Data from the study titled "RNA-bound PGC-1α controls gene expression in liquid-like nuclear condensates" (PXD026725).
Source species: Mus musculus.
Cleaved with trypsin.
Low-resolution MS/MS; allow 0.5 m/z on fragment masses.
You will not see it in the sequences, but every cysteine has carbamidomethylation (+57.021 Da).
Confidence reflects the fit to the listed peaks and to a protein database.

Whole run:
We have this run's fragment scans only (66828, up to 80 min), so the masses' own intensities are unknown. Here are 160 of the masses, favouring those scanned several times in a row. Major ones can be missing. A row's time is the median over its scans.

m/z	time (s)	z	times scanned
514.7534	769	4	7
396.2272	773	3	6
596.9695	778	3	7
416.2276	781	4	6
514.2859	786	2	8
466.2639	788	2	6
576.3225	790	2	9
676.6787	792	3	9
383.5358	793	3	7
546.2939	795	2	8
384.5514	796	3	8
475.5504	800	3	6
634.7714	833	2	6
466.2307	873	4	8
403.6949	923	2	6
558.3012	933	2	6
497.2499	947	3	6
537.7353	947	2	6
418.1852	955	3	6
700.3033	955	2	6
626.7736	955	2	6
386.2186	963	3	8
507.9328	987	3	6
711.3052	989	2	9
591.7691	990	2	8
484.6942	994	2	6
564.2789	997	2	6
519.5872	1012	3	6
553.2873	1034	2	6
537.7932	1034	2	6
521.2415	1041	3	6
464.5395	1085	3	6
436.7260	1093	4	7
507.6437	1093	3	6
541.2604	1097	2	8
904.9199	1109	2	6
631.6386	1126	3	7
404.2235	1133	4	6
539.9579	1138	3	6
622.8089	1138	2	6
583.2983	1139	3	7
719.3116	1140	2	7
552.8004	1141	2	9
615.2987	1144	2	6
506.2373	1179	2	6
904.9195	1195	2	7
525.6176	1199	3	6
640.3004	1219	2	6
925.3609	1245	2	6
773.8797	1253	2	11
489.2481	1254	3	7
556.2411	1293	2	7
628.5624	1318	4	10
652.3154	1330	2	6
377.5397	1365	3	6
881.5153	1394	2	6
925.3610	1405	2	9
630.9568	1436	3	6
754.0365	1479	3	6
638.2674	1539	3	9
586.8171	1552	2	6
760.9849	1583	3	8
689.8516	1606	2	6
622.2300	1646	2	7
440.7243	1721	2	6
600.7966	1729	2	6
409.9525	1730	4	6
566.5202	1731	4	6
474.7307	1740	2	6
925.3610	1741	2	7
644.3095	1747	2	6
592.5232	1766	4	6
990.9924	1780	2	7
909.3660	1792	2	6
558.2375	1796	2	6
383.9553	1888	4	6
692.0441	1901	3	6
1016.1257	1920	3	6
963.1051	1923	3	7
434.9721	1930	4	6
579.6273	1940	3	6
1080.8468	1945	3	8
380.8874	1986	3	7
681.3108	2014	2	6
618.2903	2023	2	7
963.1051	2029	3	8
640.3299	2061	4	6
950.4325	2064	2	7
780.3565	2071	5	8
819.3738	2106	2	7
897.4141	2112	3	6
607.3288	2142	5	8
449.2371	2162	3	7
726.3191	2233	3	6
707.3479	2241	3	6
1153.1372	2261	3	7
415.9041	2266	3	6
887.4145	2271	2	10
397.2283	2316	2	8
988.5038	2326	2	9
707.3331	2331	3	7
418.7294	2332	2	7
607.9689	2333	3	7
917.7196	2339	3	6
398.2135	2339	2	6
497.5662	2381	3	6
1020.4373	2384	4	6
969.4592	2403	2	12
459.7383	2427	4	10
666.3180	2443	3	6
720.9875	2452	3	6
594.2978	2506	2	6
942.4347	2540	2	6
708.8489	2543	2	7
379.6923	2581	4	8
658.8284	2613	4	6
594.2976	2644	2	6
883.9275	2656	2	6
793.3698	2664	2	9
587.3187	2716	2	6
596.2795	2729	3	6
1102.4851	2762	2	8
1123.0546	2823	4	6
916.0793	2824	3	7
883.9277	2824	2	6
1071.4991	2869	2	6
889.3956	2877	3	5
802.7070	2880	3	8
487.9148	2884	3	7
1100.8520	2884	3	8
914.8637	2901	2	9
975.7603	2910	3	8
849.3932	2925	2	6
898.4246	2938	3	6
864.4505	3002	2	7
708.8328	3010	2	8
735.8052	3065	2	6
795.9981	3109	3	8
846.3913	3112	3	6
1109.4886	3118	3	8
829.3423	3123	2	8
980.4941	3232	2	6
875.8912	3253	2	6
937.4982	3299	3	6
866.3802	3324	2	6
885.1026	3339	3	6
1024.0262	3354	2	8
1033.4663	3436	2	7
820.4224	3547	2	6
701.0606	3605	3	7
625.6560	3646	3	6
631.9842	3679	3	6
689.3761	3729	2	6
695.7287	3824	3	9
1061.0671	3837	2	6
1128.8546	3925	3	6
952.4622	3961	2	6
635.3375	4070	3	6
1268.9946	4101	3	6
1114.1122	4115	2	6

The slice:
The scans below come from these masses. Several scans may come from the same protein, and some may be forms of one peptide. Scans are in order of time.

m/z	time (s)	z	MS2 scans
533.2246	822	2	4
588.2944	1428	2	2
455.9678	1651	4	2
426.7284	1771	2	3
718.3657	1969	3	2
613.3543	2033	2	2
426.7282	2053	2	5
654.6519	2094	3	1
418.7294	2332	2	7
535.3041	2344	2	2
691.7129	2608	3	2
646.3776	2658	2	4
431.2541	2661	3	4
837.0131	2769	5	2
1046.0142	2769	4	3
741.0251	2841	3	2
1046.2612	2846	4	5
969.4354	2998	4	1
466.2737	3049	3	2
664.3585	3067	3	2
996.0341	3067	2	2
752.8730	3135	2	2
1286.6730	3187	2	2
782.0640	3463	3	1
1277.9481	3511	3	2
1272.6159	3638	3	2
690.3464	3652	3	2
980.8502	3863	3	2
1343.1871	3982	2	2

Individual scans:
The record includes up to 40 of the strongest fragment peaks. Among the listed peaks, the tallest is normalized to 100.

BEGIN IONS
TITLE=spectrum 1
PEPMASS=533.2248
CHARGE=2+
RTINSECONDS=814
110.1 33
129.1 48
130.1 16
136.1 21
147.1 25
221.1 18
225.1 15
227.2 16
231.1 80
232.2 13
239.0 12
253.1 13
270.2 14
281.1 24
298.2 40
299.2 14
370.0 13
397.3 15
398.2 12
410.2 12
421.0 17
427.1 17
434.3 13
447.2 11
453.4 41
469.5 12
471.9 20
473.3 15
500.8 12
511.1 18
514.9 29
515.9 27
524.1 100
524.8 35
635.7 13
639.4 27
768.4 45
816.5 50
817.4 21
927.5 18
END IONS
Candidate: CHEGGQSYK [99%]
Peak identities:
- 524.1: precursor-18^2+
- 129.1: y1-18
- 768.4: y7
- 453.4: y8^2+
- 298.2: b2
- 110.1: imm H
- 639.4: y6
- 147.1: y1
- 136.1: imm Y
- 427.1: b3
- 397.3: y3
- 270.2: a2
- 410.2: b3-17

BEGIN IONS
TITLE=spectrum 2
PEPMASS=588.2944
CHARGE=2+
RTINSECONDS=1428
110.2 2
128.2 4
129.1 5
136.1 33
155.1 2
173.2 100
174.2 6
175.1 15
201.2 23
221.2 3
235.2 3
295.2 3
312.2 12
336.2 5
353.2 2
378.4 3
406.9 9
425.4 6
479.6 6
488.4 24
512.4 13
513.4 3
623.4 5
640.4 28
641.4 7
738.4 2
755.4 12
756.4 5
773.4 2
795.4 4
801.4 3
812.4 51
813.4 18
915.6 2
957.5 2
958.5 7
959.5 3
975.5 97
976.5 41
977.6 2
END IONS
Candidate: TVYGDQSLHR [99%]
Peak identities:
- 173.2: a2
- 975.5: y8
- 812.4: y7
- 976.5: y8 iso1
- 136.1: imm Y
- 640.4: y5
- 488.4: y8^2+
- 201.2: b2
- 813.4: y7 iso1
- 175.1: y1
- 512.4: y4
- 755.4: y6
- 312.2: y2
- 406.9: y7^2+
- 641.4: y5 iso1
- 958.5: y8-17
- 425.4: y3
- 623.4: y5-17
- 336.2: a3
- 756.4: y6 iso1
- 795.4: y7-17
- 378.4: y6^2+
- 295.2: y2-17
- 513.4: y4 iso1
- 959.5: y8-17 iso1
- 738.4: y6-17
- 957.5: y8-18
- 110.2: imm H

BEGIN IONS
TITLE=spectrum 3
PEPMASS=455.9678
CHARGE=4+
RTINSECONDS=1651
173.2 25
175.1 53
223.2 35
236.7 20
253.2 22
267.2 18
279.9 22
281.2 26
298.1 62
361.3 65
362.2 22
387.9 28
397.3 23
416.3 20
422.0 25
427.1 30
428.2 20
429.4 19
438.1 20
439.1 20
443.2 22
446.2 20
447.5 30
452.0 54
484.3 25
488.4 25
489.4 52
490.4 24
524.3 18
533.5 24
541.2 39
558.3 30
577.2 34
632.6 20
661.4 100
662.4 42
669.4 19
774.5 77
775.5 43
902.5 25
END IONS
Compared with scan 1, the neutral mass is about 755.41 Da heavier. The peaks in common include that scan's b2 and b3. Moved by the same mass: that scan's y1 to 902.5 (y7 here).
Candidate: CHEGGQSYKIGDKWR [99%]
Peak identities:
- 661.4: y5
- 774.5: y6
- 361.3: y2
- 298.1: b2
- 452.0: y7^2+
- 175.1: y1
- 489.4: y3
- 775.5: y6 iso1
- 662.4: y5 iso1
- 541.2: b5
- 577.2: y9^2+
- 427.1: b3
- 387.9: y6^2+ or b10^3+
- 902.5: y7
- 484.3: b4
- 533.5: y8^2+
- 362.2: y2 iso1
- 669.4: y11^2+ or b6

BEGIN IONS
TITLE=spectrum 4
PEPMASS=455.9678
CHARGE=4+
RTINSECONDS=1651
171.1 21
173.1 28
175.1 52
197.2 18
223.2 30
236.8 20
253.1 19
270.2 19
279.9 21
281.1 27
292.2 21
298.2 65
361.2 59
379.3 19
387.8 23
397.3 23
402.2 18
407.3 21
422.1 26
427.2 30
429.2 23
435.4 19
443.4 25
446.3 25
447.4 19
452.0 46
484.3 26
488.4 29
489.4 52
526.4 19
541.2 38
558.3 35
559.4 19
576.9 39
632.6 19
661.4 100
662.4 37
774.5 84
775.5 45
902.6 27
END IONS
Same precursor as scan 3 and at about the same time. Recurring here: scan 3's y1, y2, y3, y5, y6, y7, y7^2+ and y9^2+.
Candidate: CHEGGQSYKIGDKWR [99%]
Peak identities:
- 661.4: y5
- 774.5: y6
- 298.2: b2
- 361.2: y2
- 175.1: y1
- 489.4: y3
- 452.0: y7^2+
- 775.5: y6 iso1
- 576.9: y9^2+
- 541.2: b5
- 662.4: y5 iso1
- 427.2: b3
- 902.6: y7
- 484.3: b4
- 387.8: y6^2+ or b10^3+
- 270.2: a2

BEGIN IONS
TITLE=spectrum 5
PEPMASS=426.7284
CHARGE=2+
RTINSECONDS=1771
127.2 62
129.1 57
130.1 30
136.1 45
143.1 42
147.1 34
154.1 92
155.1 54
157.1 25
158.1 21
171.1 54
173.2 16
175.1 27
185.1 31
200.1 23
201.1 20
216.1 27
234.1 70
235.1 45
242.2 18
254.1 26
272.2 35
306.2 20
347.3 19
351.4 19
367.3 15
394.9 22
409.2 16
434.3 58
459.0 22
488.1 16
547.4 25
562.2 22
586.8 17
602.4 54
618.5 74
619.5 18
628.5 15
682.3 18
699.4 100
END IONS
Candidate: SM[Oxidation]AISLSK [99%]
Peak identities:
- 618.5: y6
- 234.1: y2
- 434.3: y4
- 129.1: y1-18
- 147.1: y1
- 216.1: y2-18
- 547.4: y5
- 306.2: b3
- 347.3: y3
- 619.5: y6 iso1

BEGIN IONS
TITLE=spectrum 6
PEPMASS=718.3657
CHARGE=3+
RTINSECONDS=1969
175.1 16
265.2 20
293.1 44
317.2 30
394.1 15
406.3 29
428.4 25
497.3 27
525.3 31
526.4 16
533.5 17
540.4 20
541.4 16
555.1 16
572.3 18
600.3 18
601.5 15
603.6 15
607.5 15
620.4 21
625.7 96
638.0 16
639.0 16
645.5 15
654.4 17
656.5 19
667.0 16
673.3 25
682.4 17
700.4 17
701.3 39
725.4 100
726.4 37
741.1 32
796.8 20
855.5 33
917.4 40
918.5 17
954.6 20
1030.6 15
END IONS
Candidate: SDGGVKEPQTTVVHNATDGIK [90%]
Peak identities:
- 855.5: y8
- 741.1: y14^2+
- 317.2: b4 or y3
- 673.3: b7
- 428.4: y8^2+
- 954.6: y9
- 600.3: b12^2+
- 533.5: y5
- 700.4: y7-18
- 175.1: a2

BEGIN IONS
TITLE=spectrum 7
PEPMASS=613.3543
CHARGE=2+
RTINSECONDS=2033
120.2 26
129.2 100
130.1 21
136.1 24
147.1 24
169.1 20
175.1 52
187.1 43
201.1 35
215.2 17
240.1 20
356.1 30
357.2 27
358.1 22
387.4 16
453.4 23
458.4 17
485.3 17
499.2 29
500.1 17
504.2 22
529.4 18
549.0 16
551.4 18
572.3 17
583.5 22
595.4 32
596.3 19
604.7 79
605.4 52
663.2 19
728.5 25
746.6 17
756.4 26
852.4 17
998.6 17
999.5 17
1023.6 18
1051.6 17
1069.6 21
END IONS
Candidate: RAATENIPVVR [99%]
Peak identities:
- 129.2: a1
- 604.7: precursor-18^2+
- 175.1: y1
- 356.1: y3-17
- 756.4: b7
- 583.5: y5
- 1069.6: y10
- 1023.6: a10
- 529.4: b5
- 998.6: y9
- 1051.6: b10

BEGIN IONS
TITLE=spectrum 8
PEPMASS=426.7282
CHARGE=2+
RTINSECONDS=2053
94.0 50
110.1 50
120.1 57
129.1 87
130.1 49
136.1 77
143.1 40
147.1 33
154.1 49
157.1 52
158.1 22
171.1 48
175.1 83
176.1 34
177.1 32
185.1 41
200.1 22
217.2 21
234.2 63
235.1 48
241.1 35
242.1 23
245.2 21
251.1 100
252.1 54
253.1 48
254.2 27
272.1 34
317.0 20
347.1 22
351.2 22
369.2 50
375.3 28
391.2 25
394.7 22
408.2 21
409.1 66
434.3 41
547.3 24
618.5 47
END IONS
The same precursor as scan 5, but 5 min later. Recurring here: that scan's y1, y2, y3, y4, y5 and y6.
Candidate: SM[Oxidation]AISLSK [99%]
Peak identities:
- 129.1: y1-18
- 234.2: y2
- 618.5: y6
- 434.3: y4
- 147.1: y1
- 391.2: a4
- 547.3: y5
- 347.1: y3
- 217.2: y2-17 or b2-18

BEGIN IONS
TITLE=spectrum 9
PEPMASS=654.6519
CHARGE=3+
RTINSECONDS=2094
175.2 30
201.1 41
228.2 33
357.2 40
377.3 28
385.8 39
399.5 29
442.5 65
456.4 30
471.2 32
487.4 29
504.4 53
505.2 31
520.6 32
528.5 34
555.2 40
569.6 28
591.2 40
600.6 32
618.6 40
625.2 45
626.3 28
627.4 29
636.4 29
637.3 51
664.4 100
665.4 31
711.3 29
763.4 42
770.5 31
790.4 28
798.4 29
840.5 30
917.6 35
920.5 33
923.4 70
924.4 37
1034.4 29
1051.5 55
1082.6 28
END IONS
Candidate: KDNRGNLLQCVCTGNGR [99%]
Peak identities:
- 664.4: y6
- 923.4: y8
- 1051.5: y9
- 504.4: y5
- 763.4: y7
- 924.4: y8 iso1
- 917.6: y16^2+
- 600.6: b10^2+
- 520.6: b9^2+
- 665.4: y6 iso1
- 175.2: y1
- 456.4: b8^2+
- 1034.4: y9-17
- 487.4: y5-17 or b12^3+
- 798.4: b7

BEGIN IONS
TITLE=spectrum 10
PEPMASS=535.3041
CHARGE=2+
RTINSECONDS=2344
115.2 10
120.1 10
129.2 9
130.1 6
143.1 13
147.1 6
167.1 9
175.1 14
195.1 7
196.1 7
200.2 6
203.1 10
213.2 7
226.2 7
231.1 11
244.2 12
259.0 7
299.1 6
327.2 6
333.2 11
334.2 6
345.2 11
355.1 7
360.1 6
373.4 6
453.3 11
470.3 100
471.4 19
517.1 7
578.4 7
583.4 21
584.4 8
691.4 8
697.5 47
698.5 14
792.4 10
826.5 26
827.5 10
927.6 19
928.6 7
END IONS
Candidate: AATENIPVVR [99%]
Peak identities:
- 470.3: y4
- 697.5: y6
- 826.5: y7
- 583.4: y5
- 471.4: y4 iso1
- 927.6: y8
- 698.5: y6 iso1
- 175.1: y1
- 143.1: b2
- 244.2: b3
- 345.2: a4
- 453.3: y4-17
- 115.2: a2
- 827.5: y7 iso1
- 584.4: y5 iso1
- 928.6: y8 iso1
- 355.1: b4-18
- 226.2: b3-18

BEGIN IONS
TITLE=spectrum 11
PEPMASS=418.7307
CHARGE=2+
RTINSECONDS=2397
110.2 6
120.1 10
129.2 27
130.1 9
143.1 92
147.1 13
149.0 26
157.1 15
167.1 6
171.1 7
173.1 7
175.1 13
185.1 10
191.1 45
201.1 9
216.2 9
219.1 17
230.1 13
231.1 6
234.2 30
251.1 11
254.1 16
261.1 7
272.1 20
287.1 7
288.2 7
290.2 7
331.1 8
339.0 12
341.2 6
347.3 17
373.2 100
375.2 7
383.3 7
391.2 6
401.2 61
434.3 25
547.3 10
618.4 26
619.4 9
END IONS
Against scan 8, the neutral mass is about 16.00 Da lighter. Recurring here: scan 8's y1, y2, y3, y4, y5 and y6.
Candidate: SMAISLSK [99%]
Peak identities:
- 191.1: a2
- 234.2: y2
- 129.2: y1-18
- 618.4: y6
- 434.3: y4
- 272.1: b3-18
- 219.1: b2
- 347.3: y3
- 147.1: y1
- 547.3: y5
- 201.1: b2-18
- 619.4: y6 iso1
- 216.2: y2-18
- 290.2: b3

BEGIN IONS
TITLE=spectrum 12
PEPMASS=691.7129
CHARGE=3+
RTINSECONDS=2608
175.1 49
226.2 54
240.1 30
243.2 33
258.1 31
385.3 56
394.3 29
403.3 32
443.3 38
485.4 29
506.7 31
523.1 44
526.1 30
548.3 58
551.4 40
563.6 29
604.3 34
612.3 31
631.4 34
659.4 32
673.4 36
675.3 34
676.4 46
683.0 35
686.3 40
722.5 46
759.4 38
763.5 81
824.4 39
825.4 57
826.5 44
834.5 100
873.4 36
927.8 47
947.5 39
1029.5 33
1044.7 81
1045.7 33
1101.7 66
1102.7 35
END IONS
Candidate: GGQPKQYNVGPLASKYPLR [99%]
Peak identities:
- 834.5: y7
- 763.5: y6
- 1044.7: y9
- 1101.7: y10
- 548.3: y4
- 385.3: y3
- 175.1: y1
- 676.4: y5
- 523.1: y9^2+
- 551.4: y10^2+
- 947.5: y8
- 759.4: b7
- 873.4: b8
- 1102.7: y10 iso1
- 243.2: b3
- 1045.7: y9 iso1
- 1029.5: b10
- 563.6: b11^2+ or b16^3+

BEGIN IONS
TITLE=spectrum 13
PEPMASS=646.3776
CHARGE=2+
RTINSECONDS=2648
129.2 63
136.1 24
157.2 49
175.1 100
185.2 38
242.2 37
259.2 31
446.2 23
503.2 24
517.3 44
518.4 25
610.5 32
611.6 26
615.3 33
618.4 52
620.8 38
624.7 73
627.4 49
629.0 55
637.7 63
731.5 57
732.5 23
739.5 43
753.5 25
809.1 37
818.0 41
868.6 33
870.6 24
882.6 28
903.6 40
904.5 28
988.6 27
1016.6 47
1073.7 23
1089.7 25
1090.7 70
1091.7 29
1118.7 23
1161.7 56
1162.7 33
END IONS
Candidate: IAGYRLTAGLTR [99%]
Peak identities:
- 175.1: y1
- 637.7: precursor-18^2+
- 731.5: y7
- 618.4: y6
- 157.2: a2 or y1-18
- 1016.6: b10
- 517.3: y5
- 903.6: b9
- 185.2: b2
- 242.2: b3
- 904.5: b9 iso1
- 988.6: a10
- 1089.7: y10-18 or a11
- 136.1: imm Y
- 870.6: y8-17
- 446.2: y4
- 732.5: y7 iso1

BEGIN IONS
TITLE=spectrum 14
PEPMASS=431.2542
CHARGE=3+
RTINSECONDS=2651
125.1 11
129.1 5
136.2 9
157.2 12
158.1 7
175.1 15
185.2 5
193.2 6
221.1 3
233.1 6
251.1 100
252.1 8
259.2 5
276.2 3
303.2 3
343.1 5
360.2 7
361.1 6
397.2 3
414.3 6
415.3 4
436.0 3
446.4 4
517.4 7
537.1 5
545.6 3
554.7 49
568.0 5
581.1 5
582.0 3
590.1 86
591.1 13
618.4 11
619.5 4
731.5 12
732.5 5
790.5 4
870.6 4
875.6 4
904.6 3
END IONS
The same neutral mass as scan 13, in a different charge state and at about the same time. Shared peaks include scan 13's b2, y1, y4, y5, y6 and y7.
Candidate: IAGYRLTAGLTR [99%]
Peak identities:
- 590.1: y11^2+
- 554.7: y10^2+
- 175.1: y1
- 731.5: y7
- 157.2: a2 or y1-18
- 618.4: y6
- 136.2: imm Y
- 517.4: y5
- 185.2: b2
- 732.5: y7 iso1
- 446.4: y4
- 870.6: y8-17
- 619.5: y6 iso1
- 276.2: y2

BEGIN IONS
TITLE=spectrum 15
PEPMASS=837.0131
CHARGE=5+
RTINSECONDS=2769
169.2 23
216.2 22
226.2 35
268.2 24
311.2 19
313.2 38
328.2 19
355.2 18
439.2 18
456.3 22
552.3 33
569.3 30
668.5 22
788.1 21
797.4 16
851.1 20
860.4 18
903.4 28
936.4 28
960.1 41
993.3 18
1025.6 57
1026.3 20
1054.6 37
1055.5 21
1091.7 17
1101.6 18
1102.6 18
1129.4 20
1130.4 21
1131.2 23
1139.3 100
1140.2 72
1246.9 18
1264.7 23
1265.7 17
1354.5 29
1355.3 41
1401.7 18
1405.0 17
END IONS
Candidate: QAQQIVQPQSPVAVSQSKPGCFDNGKHYQINQQWER [99%]
Peak identities:
- 1139.3: y18^2+
- 1025.6: y26^3+
- 960.1: y24^3+
- 1054.6: y27^3+
- 552.3: b5-17
- 569.3: b5
- 1354.5: y22^2+
- 936.4: y23^3+
- 903.4: y22^3+
- 1264.7: y9
- 668.5: b6
- 456.3: b4
- 1129.4: y29^3+
- 851.1: y13^2+
- 328.2: b3
- 311.2: b3-17
- 1101.6: y8
- 1401.7: y10
- 439.2: b4-17
- 1246.9: y20^2+
- 860.4: y6
- 1265.7: y9 iso1

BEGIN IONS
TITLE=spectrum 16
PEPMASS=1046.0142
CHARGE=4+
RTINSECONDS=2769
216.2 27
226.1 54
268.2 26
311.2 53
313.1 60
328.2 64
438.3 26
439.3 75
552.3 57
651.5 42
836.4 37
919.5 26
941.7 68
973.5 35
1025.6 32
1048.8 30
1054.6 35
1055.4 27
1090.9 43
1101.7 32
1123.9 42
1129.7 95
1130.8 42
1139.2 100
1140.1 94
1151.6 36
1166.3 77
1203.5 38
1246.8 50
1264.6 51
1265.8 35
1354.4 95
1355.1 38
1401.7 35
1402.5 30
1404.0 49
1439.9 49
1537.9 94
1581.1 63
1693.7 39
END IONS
The same neutral mass as scan 15, at another charge and at about the same time. Shared peaks include that scan's y8, y9, y10, y18^2+, y20^2+, y22^2+, y26^3+ and y27^3+.
Candidate: QAQQIVQPQSPVAVSQSKPGCFDNGKHYQINQQWER [90%]
Peak identities:
- 1139.2: y18^2+
- 1354.4: y22^2+
- 328.2: b3
- 1581.1: y27^2+
- 1264.6: y9
- 1246.8: y20^2+
- 1404.0: y23^2+
- 1693.7: y29^2+
- 1203.5: y19^2+
- 1054.6: y27^3+
- 973.5: y7
- 1265.8: y9 iso1
- 1401.7: y10
- 1025.6: y26^3+
- 1101.7: y8
- 1402.5: y10 iso1
- 438.3: b4-18

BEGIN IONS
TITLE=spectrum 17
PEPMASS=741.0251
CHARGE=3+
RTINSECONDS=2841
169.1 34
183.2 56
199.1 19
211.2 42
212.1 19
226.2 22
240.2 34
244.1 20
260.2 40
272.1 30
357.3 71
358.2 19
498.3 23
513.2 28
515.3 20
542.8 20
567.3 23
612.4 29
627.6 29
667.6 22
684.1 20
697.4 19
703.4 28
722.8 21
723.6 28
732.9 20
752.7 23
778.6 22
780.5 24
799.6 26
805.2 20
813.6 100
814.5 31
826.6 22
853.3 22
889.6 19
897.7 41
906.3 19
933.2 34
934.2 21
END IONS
Candidate: DGKWLNVHYHCSGAPAAPLQ [90%]
Peak identities:
- 813.6: b7 or b14^2+
- 357.3: y3
- 897.7: b16^2+
- 260.2: y2
- 933.2: b17^2+
- 627.6: y12-18^2+
- 667.6: y7
- 684.1: y18^3+
- 542.8: b14^3+
- 244.1: b4^2+
- 358.2: y3 iso1

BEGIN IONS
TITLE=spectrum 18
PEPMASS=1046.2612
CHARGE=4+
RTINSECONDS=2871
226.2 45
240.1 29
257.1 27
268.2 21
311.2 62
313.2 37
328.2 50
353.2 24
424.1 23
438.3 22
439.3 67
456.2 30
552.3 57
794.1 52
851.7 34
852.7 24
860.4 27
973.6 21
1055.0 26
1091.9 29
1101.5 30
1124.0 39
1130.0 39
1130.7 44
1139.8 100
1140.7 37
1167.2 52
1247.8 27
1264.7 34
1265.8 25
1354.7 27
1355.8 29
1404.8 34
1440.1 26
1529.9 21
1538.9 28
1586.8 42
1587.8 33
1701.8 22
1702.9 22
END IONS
Against scan 15, this peptide measures about 0.99 Da heavier. Shared peaks include scan 15's b3, b4, y6, y8, y9 and y22^2+.
Candidate: QAQQIVQPQSPVAVSQSKPGCFDN[Deamidated]GKHYQINQQWER [85%]
Peak identities:
- 1139.8: y18^2+
- 439.3: b4-17
- 311.2: b3-17
- 552.3: b5-17
- 794.1: y12^2+
- 328.2: b3
- 1586.8: y12
- 1130.0: y29^3+
- 1264.7: y9
- 851.7: y13^2+
- 1587.8: y12 iso1
- 456.2: b4
- 1101.5: y8
- 1354.7: y22^2+
- 860.4: y6
- 1440.1: y24^2+
- 1265.8: y9 iso1
- 1701.8: y13
- 438.3: b4-18
- 1702.9: y13 iso1
- 973.6: y7 or b27^3+
- 1529.9: y11

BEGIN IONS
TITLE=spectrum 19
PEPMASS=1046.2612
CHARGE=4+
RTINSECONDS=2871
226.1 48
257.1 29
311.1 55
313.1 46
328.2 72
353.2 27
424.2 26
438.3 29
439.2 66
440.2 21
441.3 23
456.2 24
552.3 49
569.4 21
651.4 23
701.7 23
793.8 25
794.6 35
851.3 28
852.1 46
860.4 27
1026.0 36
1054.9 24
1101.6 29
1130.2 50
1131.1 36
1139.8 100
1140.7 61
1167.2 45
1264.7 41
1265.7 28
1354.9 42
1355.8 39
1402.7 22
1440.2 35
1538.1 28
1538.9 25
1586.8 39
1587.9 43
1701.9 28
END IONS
The same precursor as scan 18 and at about the same time. Recurring here: scan 18's y8, y9, y12, y12^2+, y13, y13^2+, y18^2+ and y22^2+.
Candidate: QAQQIVQPQSPVAVSQSKPGCFDN[Deamidated]GKHYQINQQWER [75%]
Peak identities:
- 1139.8: y18^2+
- 328.2: b3
- 439.2: b4-17
- 311.1: b3-17
- 552.3: b5-17
- 1587.9: y12 iso1
- 1354.9: y22^2+
- 1264.7: y9
- 1586.8: y12
- 1101.6: y8
- 1538.1: y26^2+
- 851.3: y13^2+
- 1701.9: y13
- 1265.7: y9 iso1
- 860.4: y6
- 793.8: y12^2+
- 1054.9: y27^3+
- 456.2: b4
- 701.7: y10^2+
- 651.4: b6-17
- 440.2: b4-17 iso1
- 569.4: b5

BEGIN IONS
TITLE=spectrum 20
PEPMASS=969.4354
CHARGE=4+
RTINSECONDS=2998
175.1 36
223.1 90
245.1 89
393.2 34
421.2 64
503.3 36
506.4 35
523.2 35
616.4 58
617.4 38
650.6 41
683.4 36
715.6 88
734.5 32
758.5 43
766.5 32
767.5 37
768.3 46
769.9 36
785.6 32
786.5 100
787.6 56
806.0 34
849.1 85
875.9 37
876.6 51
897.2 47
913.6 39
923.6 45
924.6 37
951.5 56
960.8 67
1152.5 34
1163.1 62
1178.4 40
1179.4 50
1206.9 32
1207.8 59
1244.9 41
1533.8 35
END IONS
Candidate: QDGHLWCSTTSNYEQDQKYSFCTDHAVLVQTR [90%]
Peak identities:
- 786.5: y7
- 715.6: y6
- 849.1: y14^2+
- 421.2: b4-17
- 1163.1: y19^2+
- 616.4: y5
- 787.6: y7 iso1
- 923.6: y8
- 1244.9: y20^2+
- 650.6: y11^2+
- 767.5: y13^2+
- 175.1: y1
- 503.3: y4
- 1533.8: y13

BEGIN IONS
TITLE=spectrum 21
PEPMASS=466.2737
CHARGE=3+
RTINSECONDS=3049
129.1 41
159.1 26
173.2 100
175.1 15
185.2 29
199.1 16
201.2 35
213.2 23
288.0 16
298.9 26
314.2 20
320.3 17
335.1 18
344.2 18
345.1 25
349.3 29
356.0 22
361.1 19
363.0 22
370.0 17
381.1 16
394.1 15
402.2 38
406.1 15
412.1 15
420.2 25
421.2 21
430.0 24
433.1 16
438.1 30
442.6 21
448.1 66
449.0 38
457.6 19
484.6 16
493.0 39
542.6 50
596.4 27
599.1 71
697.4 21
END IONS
Candidate: TVLVTWTPPRAR [99%]
Peak identities:
- 173.2: a2
- 599.1: y10^2+
- 542.6: y9^2+
- 493.0: y8^2+
- 402.2: y3
- 201.2: b2
- 349.3: y6^2+
- 596.4: y5
- 298.9: y5^2+
- 159.1: imm W
- 697.4: y6
- 442.6: y7^2+
- 314.2: b3
- 175.1: y1

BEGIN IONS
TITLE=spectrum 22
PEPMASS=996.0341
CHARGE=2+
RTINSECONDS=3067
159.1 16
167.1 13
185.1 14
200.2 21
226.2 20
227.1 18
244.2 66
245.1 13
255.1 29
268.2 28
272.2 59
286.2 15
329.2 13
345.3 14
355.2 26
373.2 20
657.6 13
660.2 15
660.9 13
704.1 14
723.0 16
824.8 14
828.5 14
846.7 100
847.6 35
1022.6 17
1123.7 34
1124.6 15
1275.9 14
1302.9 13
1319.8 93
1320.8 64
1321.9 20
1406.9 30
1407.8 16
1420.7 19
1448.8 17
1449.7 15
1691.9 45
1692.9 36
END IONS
Candidate: WLPSTSPVTGYRVTTTPK [90%]
Peak identities:
- 846.7: y16^2+
- 1319.8: y12
- 244.2: y2
- 1320.8: y12 iso1
- 272.2: a2
- 1691.9: y16
- 1692.9: y16 iso1
- 1123.7: y10
- 1406.9: y13
- 226.2: y2-18
- 1022.6: y9
- 723.0: b13^2+
- 1407.8: y13 iso1
- 1124.6: y10 iso1
- 345.3: y3
- 704.1: y13^2+

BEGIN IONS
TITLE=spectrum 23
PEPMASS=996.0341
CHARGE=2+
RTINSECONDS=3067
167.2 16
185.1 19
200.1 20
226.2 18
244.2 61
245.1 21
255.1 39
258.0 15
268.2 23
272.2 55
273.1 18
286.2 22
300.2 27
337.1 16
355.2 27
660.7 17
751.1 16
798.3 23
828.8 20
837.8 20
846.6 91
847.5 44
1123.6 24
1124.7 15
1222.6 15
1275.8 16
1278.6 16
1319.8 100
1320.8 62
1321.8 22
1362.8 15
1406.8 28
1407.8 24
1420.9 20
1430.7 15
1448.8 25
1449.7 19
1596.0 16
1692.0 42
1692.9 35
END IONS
The same precursor as scan 22 and at about the same time. Shared peaks include scan 22's y2, y10, y12, y13, y16 and y16^2+.
Candidate: WLPSTSPVTGYRVTTTPK [90%]
Peak identities:
- 1319.8: y12
- 846.6: y16^2+
- 1320.8: y12 iso1
- 244.2: y2
- 272.2: a2
- 1692.0: y16
- 1692.9: y16 iso1
- 1406.8: y13
- 300.2: b2
- 1407.8: y13 iso1
- 1123.6: y10
- 798.3: y15^2+
- 226.2: y2-18
- 660.7: y12^2+
- 1222.6: y11
- 1124.7: y10 iso1

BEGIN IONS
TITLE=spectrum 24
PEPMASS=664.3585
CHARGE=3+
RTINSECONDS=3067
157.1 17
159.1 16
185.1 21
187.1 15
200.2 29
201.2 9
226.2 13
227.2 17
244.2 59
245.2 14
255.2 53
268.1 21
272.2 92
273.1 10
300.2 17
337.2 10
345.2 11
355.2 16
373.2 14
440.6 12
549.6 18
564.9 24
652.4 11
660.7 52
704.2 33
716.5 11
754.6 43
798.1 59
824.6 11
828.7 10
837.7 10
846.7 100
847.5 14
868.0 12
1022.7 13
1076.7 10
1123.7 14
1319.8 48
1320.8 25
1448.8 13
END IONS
The same neutral mass as scan 22, in a different charge state and at about the same time. Shared peaks include that scan's y2, y3, y9, y10, y12, y13^2+ and y16^2+.
Candidate: WLPSTSPVTGYRVTTTPK [99%]
Peak identities:
- 846.7: y16^2+
- 272.2: a2
- 798.1: y15^2+
- 244.2: y2
- 660.7: y12^2+
- 1319.8: y12
- 754.6: y14^2+
- 704.2: y13^2+
- 1320.8: y12 iso1
- 564.9: y16^3+
- 227.2: y2-17
- 300.2: b2
- 159.1: imm W
- 1123.7: y10
- 1022.7: y9
- 226.2: y2-18
- 345.2: y3
- 837.7: y16-18^2+

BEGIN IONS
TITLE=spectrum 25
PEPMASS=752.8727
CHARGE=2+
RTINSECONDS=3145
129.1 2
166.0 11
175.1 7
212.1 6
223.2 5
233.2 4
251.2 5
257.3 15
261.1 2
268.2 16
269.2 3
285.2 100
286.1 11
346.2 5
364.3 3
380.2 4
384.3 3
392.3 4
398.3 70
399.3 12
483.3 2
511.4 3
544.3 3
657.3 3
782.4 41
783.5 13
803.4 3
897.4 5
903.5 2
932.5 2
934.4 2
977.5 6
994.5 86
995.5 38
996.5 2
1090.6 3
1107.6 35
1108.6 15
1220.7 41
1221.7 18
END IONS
Candidate: FHIIPDGNCLYR [99%]
Peak identities:
- 285.2: b2
- 994.5: y8
- 398.3: b3
- 782.4: y6
- 1220.7: y10
- 995.5: y8 iso1
- 1107.6: y9
- 1221.7: y10 iso1
- 268.2: b2-17
- 1108.6: y9 iso1
- 257.3: a2
- 783.5: y6 iso1
- 399.3: b3 iso1
- 175.1: y1
- 977.5: y8-17
- 897.4: y7
- 380.2: b3-18
- 511.4: b4
- 1090.6: y9-17
- 483.3: a4

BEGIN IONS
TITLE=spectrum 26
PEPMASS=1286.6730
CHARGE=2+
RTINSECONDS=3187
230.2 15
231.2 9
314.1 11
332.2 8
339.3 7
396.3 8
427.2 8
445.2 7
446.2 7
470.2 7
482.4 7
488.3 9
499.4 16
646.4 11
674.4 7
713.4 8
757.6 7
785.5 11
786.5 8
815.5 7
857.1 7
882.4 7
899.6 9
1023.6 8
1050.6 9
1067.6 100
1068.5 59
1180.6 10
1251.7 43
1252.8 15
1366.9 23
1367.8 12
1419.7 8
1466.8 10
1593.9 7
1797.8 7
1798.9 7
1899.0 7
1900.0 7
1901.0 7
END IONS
Candidate: TKTETITGFQVDAIPANGQTPVQR [90%]
Peak identities:
- 1067.6: y10
- 1068.5: y10 iso1
- 1251.7: y12
- 1366.9: y13
- 499.4: y4
- 230.2: b2
- 1252.8: y12 iso1
- 1367.8: y13 iso1
- 785.5: y7
- 314.1: b3-17
- 646.4: a6
- 1180.6: y11
- 899.6: y8 or y17^2+
- 1050.6: y10-17
- 882.4: y8-17
- 482.4: y4-17
- 1899.0: y18
- 815.5: b8-17
- 1900.0: y18 iso1
- 757.6: b7-18
- 1593.9: y15
- 674.4: b6

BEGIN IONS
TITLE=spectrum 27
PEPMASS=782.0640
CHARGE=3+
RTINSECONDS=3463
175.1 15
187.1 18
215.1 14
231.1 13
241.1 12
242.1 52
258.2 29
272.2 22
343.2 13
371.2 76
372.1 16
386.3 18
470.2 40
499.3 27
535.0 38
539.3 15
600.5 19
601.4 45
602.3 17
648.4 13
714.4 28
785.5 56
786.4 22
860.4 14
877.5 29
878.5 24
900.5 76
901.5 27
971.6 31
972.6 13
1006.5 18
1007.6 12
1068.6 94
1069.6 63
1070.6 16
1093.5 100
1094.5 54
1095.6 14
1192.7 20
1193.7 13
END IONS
Candidate: TETITGFQVDAIPAN[Deamidated]GQTPVQR [90%]
Peak identities:
- 1068.6: y10
- 900.5: y8
- 1069.6: y10 iso1
- 785.5: y7
- 535.0: y10^2+
- 971.6: y9
- 499.3: y4
- 901.5: y8 iso1
- 786.4: y7 iso1
- 600.5: y5
- 175.1: y1
- 860.4: b8-18
- 972.6: y9 iso1
- 231.1: b2

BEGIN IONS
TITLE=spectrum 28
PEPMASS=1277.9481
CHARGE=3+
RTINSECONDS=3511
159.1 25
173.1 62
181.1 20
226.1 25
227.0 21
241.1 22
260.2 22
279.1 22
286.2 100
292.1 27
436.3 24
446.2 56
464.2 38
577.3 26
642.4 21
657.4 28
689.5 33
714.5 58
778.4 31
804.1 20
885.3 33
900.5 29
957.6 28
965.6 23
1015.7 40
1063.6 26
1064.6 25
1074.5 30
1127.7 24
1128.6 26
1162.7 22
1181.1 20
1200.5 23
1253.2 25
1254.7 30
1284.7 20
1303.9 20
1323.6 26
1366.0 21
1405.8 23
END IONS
Candidate: TAIYQPQTHPQPAPYGHCVTDSGVVYSVGM[Oxidation]QWLK [90%]
Peak identities:
- 286.2: b3
- 173.1: b2
- 446.2: y3
- 1015.7: b18-18^2+
- 778.4: y6
- 1074.5: b19^2+
- 657.4: b6-17
- 1128.6: y30^3+
- 577.3: b5
- 159.1: imm W
- 1127.7: y9
- 1405.8: a13
- 1200.5: y21^2+
- 260.2: y2
- 1303.9: b24^2+

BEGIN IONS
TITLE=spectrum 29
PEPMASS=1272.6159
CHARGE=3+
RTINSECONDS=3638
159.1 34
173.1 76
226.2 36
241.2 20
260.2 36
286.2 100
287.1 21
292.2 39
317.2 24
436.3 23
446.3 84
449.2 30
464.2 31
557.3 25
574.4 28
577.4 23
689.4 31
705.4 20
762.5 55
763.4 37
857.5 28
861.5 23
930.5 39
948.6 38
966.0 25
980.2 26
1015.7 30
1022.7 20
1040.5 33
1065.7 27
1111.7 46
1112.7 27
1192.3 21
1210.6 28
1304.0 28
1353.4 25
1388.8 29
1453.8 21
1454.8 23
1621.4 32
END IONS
Against scan 28, the neutral mass is about 16.00 Da lighter. The peaks in common include that scan's b2, b3, b5, b24^2+, y2 and y3. Shifted by that mass, divided by the ion's charge: that scan's y6 to 762.5, y9 to 1111.7, y21^2+ to 1192.3.
Candidate: TAIYQPQTHPQPAPYGHCVTDSGVVYSVGMQWLK [90%]
Peak identities:
- 286.2: b3
- 446.3: y3
- 173.1: b2
- 762.5: y6
- 1111.7: y9
- 930.5: y8-18
- 948.6: y8
- 260.2: y2
- 159.1: imm W
- 1040.5: b9
- 689.4: y18^3+
- 449.2: b4
- 1015.7: b18-18^2+
- 1388.8: y25^2+
- 1210.6: y10
- 1304.0: b24^2+
- 574.4: y4
- 1112.7: y9 iso1
- 557.3: y4-17
- 966.0: y26-18^3+
- 1353.4: b25^2+
- 861.5: y7
- 1454.8: y13 iso1
- 577.4: b5
- 1192.3: y21^2+
- 1453.8: y13
- 1022.7: b9-18
- 705.4: y5

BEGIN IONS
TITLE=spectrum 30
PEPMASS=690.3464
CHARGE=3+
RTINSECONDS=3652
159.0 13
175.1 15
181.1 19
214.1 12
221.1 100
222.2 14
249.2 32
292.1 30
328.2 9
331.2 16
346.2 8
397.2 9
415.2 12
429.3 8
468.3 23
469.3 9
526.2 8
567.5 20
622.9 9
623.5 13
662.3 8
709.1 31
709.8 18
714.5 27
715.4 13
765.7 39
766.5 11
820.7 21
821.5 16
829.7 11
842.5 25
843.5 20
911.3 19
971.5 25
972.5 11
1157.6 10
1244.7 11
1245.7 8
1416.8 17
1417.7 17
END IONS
Candidate: TFYQIGDSWEKFVHGVR [99%]
Peak identities:
- 221.1: a2
- 765.7: y13^2+
- 249.2: b2
- 709.1: y12^2+
- 714.5: y6
- 971.5: y8
- 842.5: y7
- 468.3: y4
- 567.5: y5
- 911.3: y15^2+
- 1416.8: y12
- 1417.7: y12 iso1
- 331.2: y3
- 175.1: y1
- 715.4: y6 iso1
- 159.0: imm W
- 1244.7: y10
- 972.5: y8 iso1
- 829.7: y14^2+
- 1157.6: y9
- 469.3: y4 iso1
- 622.9: y10^2+
- 1245.7: y10 iso1

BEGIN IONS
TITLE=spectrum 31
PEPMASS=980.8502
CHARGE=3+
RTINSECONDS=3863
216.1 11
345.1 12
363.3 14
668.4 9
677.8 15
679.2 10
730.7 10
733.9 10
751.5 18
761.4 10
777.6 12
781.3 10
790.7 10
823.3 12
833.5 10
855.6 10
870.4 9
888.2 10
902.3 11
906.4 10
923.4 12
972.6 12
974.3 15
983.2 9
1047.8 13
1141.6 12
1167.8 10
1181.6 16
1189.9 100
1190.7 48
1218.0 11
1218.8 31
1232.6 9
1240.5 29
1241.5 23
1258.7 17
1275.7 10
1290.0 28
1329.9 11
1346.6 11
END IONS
Candidate: FSQVTPTSFTAQWIAPSVQLTGYRVR [99%]
Peak identities:
- 1189.9: y21^2+
- 1240.5: y22^2+
- 1290.0: y23^2+
- 751.5: y6
- 1258.7: y11-17
- 363.3: b3
- 1141.6: y20^2+
- 345.1: b3-18
- 923.4: y16^2+
- 1346.6: y12
- 1329.9: y12-17
- 761.4: b7
- 1275.7: y11
- 730.7: y13^2+
- 833.5: b15^2+
- 1167.8: b11

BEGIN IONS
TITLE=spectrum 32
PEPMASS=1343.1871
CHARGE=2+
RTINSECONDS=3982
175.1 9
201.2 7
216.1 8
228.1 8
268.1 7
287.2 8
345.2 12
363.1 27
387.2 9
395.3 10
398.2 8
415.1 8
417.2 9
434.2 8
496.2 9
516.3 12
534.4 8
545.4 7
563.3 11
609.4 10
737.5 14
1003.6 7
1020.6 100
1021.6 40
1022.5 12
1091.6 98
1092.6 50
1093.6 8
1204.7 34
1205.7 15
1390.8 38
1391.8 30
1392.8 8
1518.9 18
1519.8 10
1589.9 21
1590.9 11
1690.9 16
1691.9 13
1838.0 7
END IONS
Against scan 31, the neutral mass is about 255.17 Da lighter. Recurring here: that scan's b3. Moved by the same mass: scan 31's y6 to 496.2 (y4 here), y11 to 1020.6 (y9 here), y12 to 1091.6 (y10 here).
Candidate: FSQVTPTSFTAQWIAPSVQLTGYR [99%]
Peak identities:
- 1020.6: y9
- 1091.6: y10
- 1092.6: y10 iso1
- 1021.6: y9 iso1
- 1390.8: y12
- 1204.7: y11
- 1391.8: y12 iso1
- 363.1: b3
- 1589.9: y14
- 1518.9: y13
- 1690.9: y15
- 1205.7: y11 iso1
- 737.5: y6
- 1691.9: y15 iso1
- 345.2: b3-18
- 563.3: b5
- 1590.9: y14 iso1
- 609.4: y5
- 1519.8: y13 iso1
- 395.3: y3
- 175.1: y1
- 496.2: y4
- 434.2: a4
- 545.4: b5-18
- 1003.6: y9-17
- 1838.0: y16

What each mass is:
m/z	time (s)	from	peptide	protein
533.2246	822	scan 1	CHEGGQSYK	Fn1
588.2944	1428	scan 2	TVYGDQSLHR	Otud1
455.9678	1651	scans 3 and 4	CHEGGQSYKIGDKWR	Fn1
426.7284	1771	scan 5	SM[Oxidation]AISLSK	Otud1
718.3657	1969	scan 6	SDGGVKEPQTTVVHNATDGIK	a variant or close relative of Camk2g
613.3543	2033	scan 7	RAATENIPVVR	Cdc73
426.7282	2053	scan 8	SM[Oxidation]AISLSK	Otud1
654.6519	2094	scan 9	KDNRGNLLQCVCTGNGR	Fn1
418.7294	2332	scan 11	SMAISLSK	Otud1
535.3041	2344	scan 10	AATENIPVVR	Cdc73
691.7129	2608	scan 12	GGQPKQYNVGPLASKYPLR	Fn1
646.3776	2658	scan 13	IAGYRLTAGLTR	Fn1
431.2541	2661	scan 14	IAGYRLTAGLTR	Fn1
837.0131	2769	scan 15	QAQQIVQPQSPVAVSQSKPGCFDNGKHYQINQQWER	Fn1
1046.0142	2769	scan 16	QAQQIVQPQSPVAVSQSKPGCFDNGKHYQINQQWER	Fn1
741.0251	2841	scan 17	DGKWLNVHYHCSGAPAAPLQ	Camk2g
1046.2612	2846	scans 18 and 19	QAQQIVQPQSPVAVSQSKPGCFDN[Deamidated]GKHYQINQQWER	Fn1
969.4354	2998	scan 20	QDGHLWCSTTSNYEQDQKYSFCTDHAVLVQTR	Fn1
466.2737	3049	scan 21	TVLVTWTPPRAR	Fn1
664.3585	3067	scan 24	WLPSTSPVTGYRVTTTPK	Fn1
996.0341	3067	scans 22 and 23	WLPSTSPVTGYRVTTTPK	Fn1
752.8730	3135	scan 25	FHIIPDGNCLYR	Otud1
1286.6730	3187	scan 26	TKTETITGFQVDAIPANGQTPVQR	Fn1
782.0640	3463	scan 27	TETITGFQVDAIPAN[Deamidated]GQTPVQR	Fn1
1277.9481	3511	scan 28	TAIYQPQTHPQPAPYGHCVTDSGVVYSVGM[Oxidation]QWLK	Fn1
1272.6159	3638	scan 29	TAIYQPQTHPQPAPYGHCVTDSGVVYSVGMQWLK	Fn1
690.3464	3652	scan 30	TFYQIGDSWEKFVHGVR	Fn1
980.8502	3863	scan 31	FSQVTPTSFTAQWIAPSVQLTGYRVR	Fn1
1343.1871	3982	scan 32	FSQVTPTSFTAQWIAPSVQLTGYR	Fn1

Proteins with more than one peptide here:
- Scans 1, 3, 4, 9, 12, 13, 14, 15, 16, 18, 20, 21, 22, 23, 24, 26, 27, 28, 29, 30, 31 and 32: 15 peptides of Fibronectin (Fn1, P11276). These scans cover residues 33-68, 142-156, 250-266, 291-324, 380-411, 568-584, 1011-1053, 1652-1669, 1820-1845 and 1926-1949 of its 2477 residues. Scan 19 may belong here too.
- Scans 2, 5, 8, 11 and 25: 3 peptides of OTU domain-containing protein 1 (Otud1, Q9CUB6). These scans cover residues 285-296, 301-310 and 438-445 of its 454 residues.
- Scans 6 and 17: 2 peptides of Calcium/calmodulin-dependent protein kinase type II subunit gamma (Camk2g, Q923T9) or of its close relatives.
- Scans 7 and 10: 2 peptides of Parafibromin (Cdc73, Q8JZM7). These scans cover residues 77-87 of its 531 residues.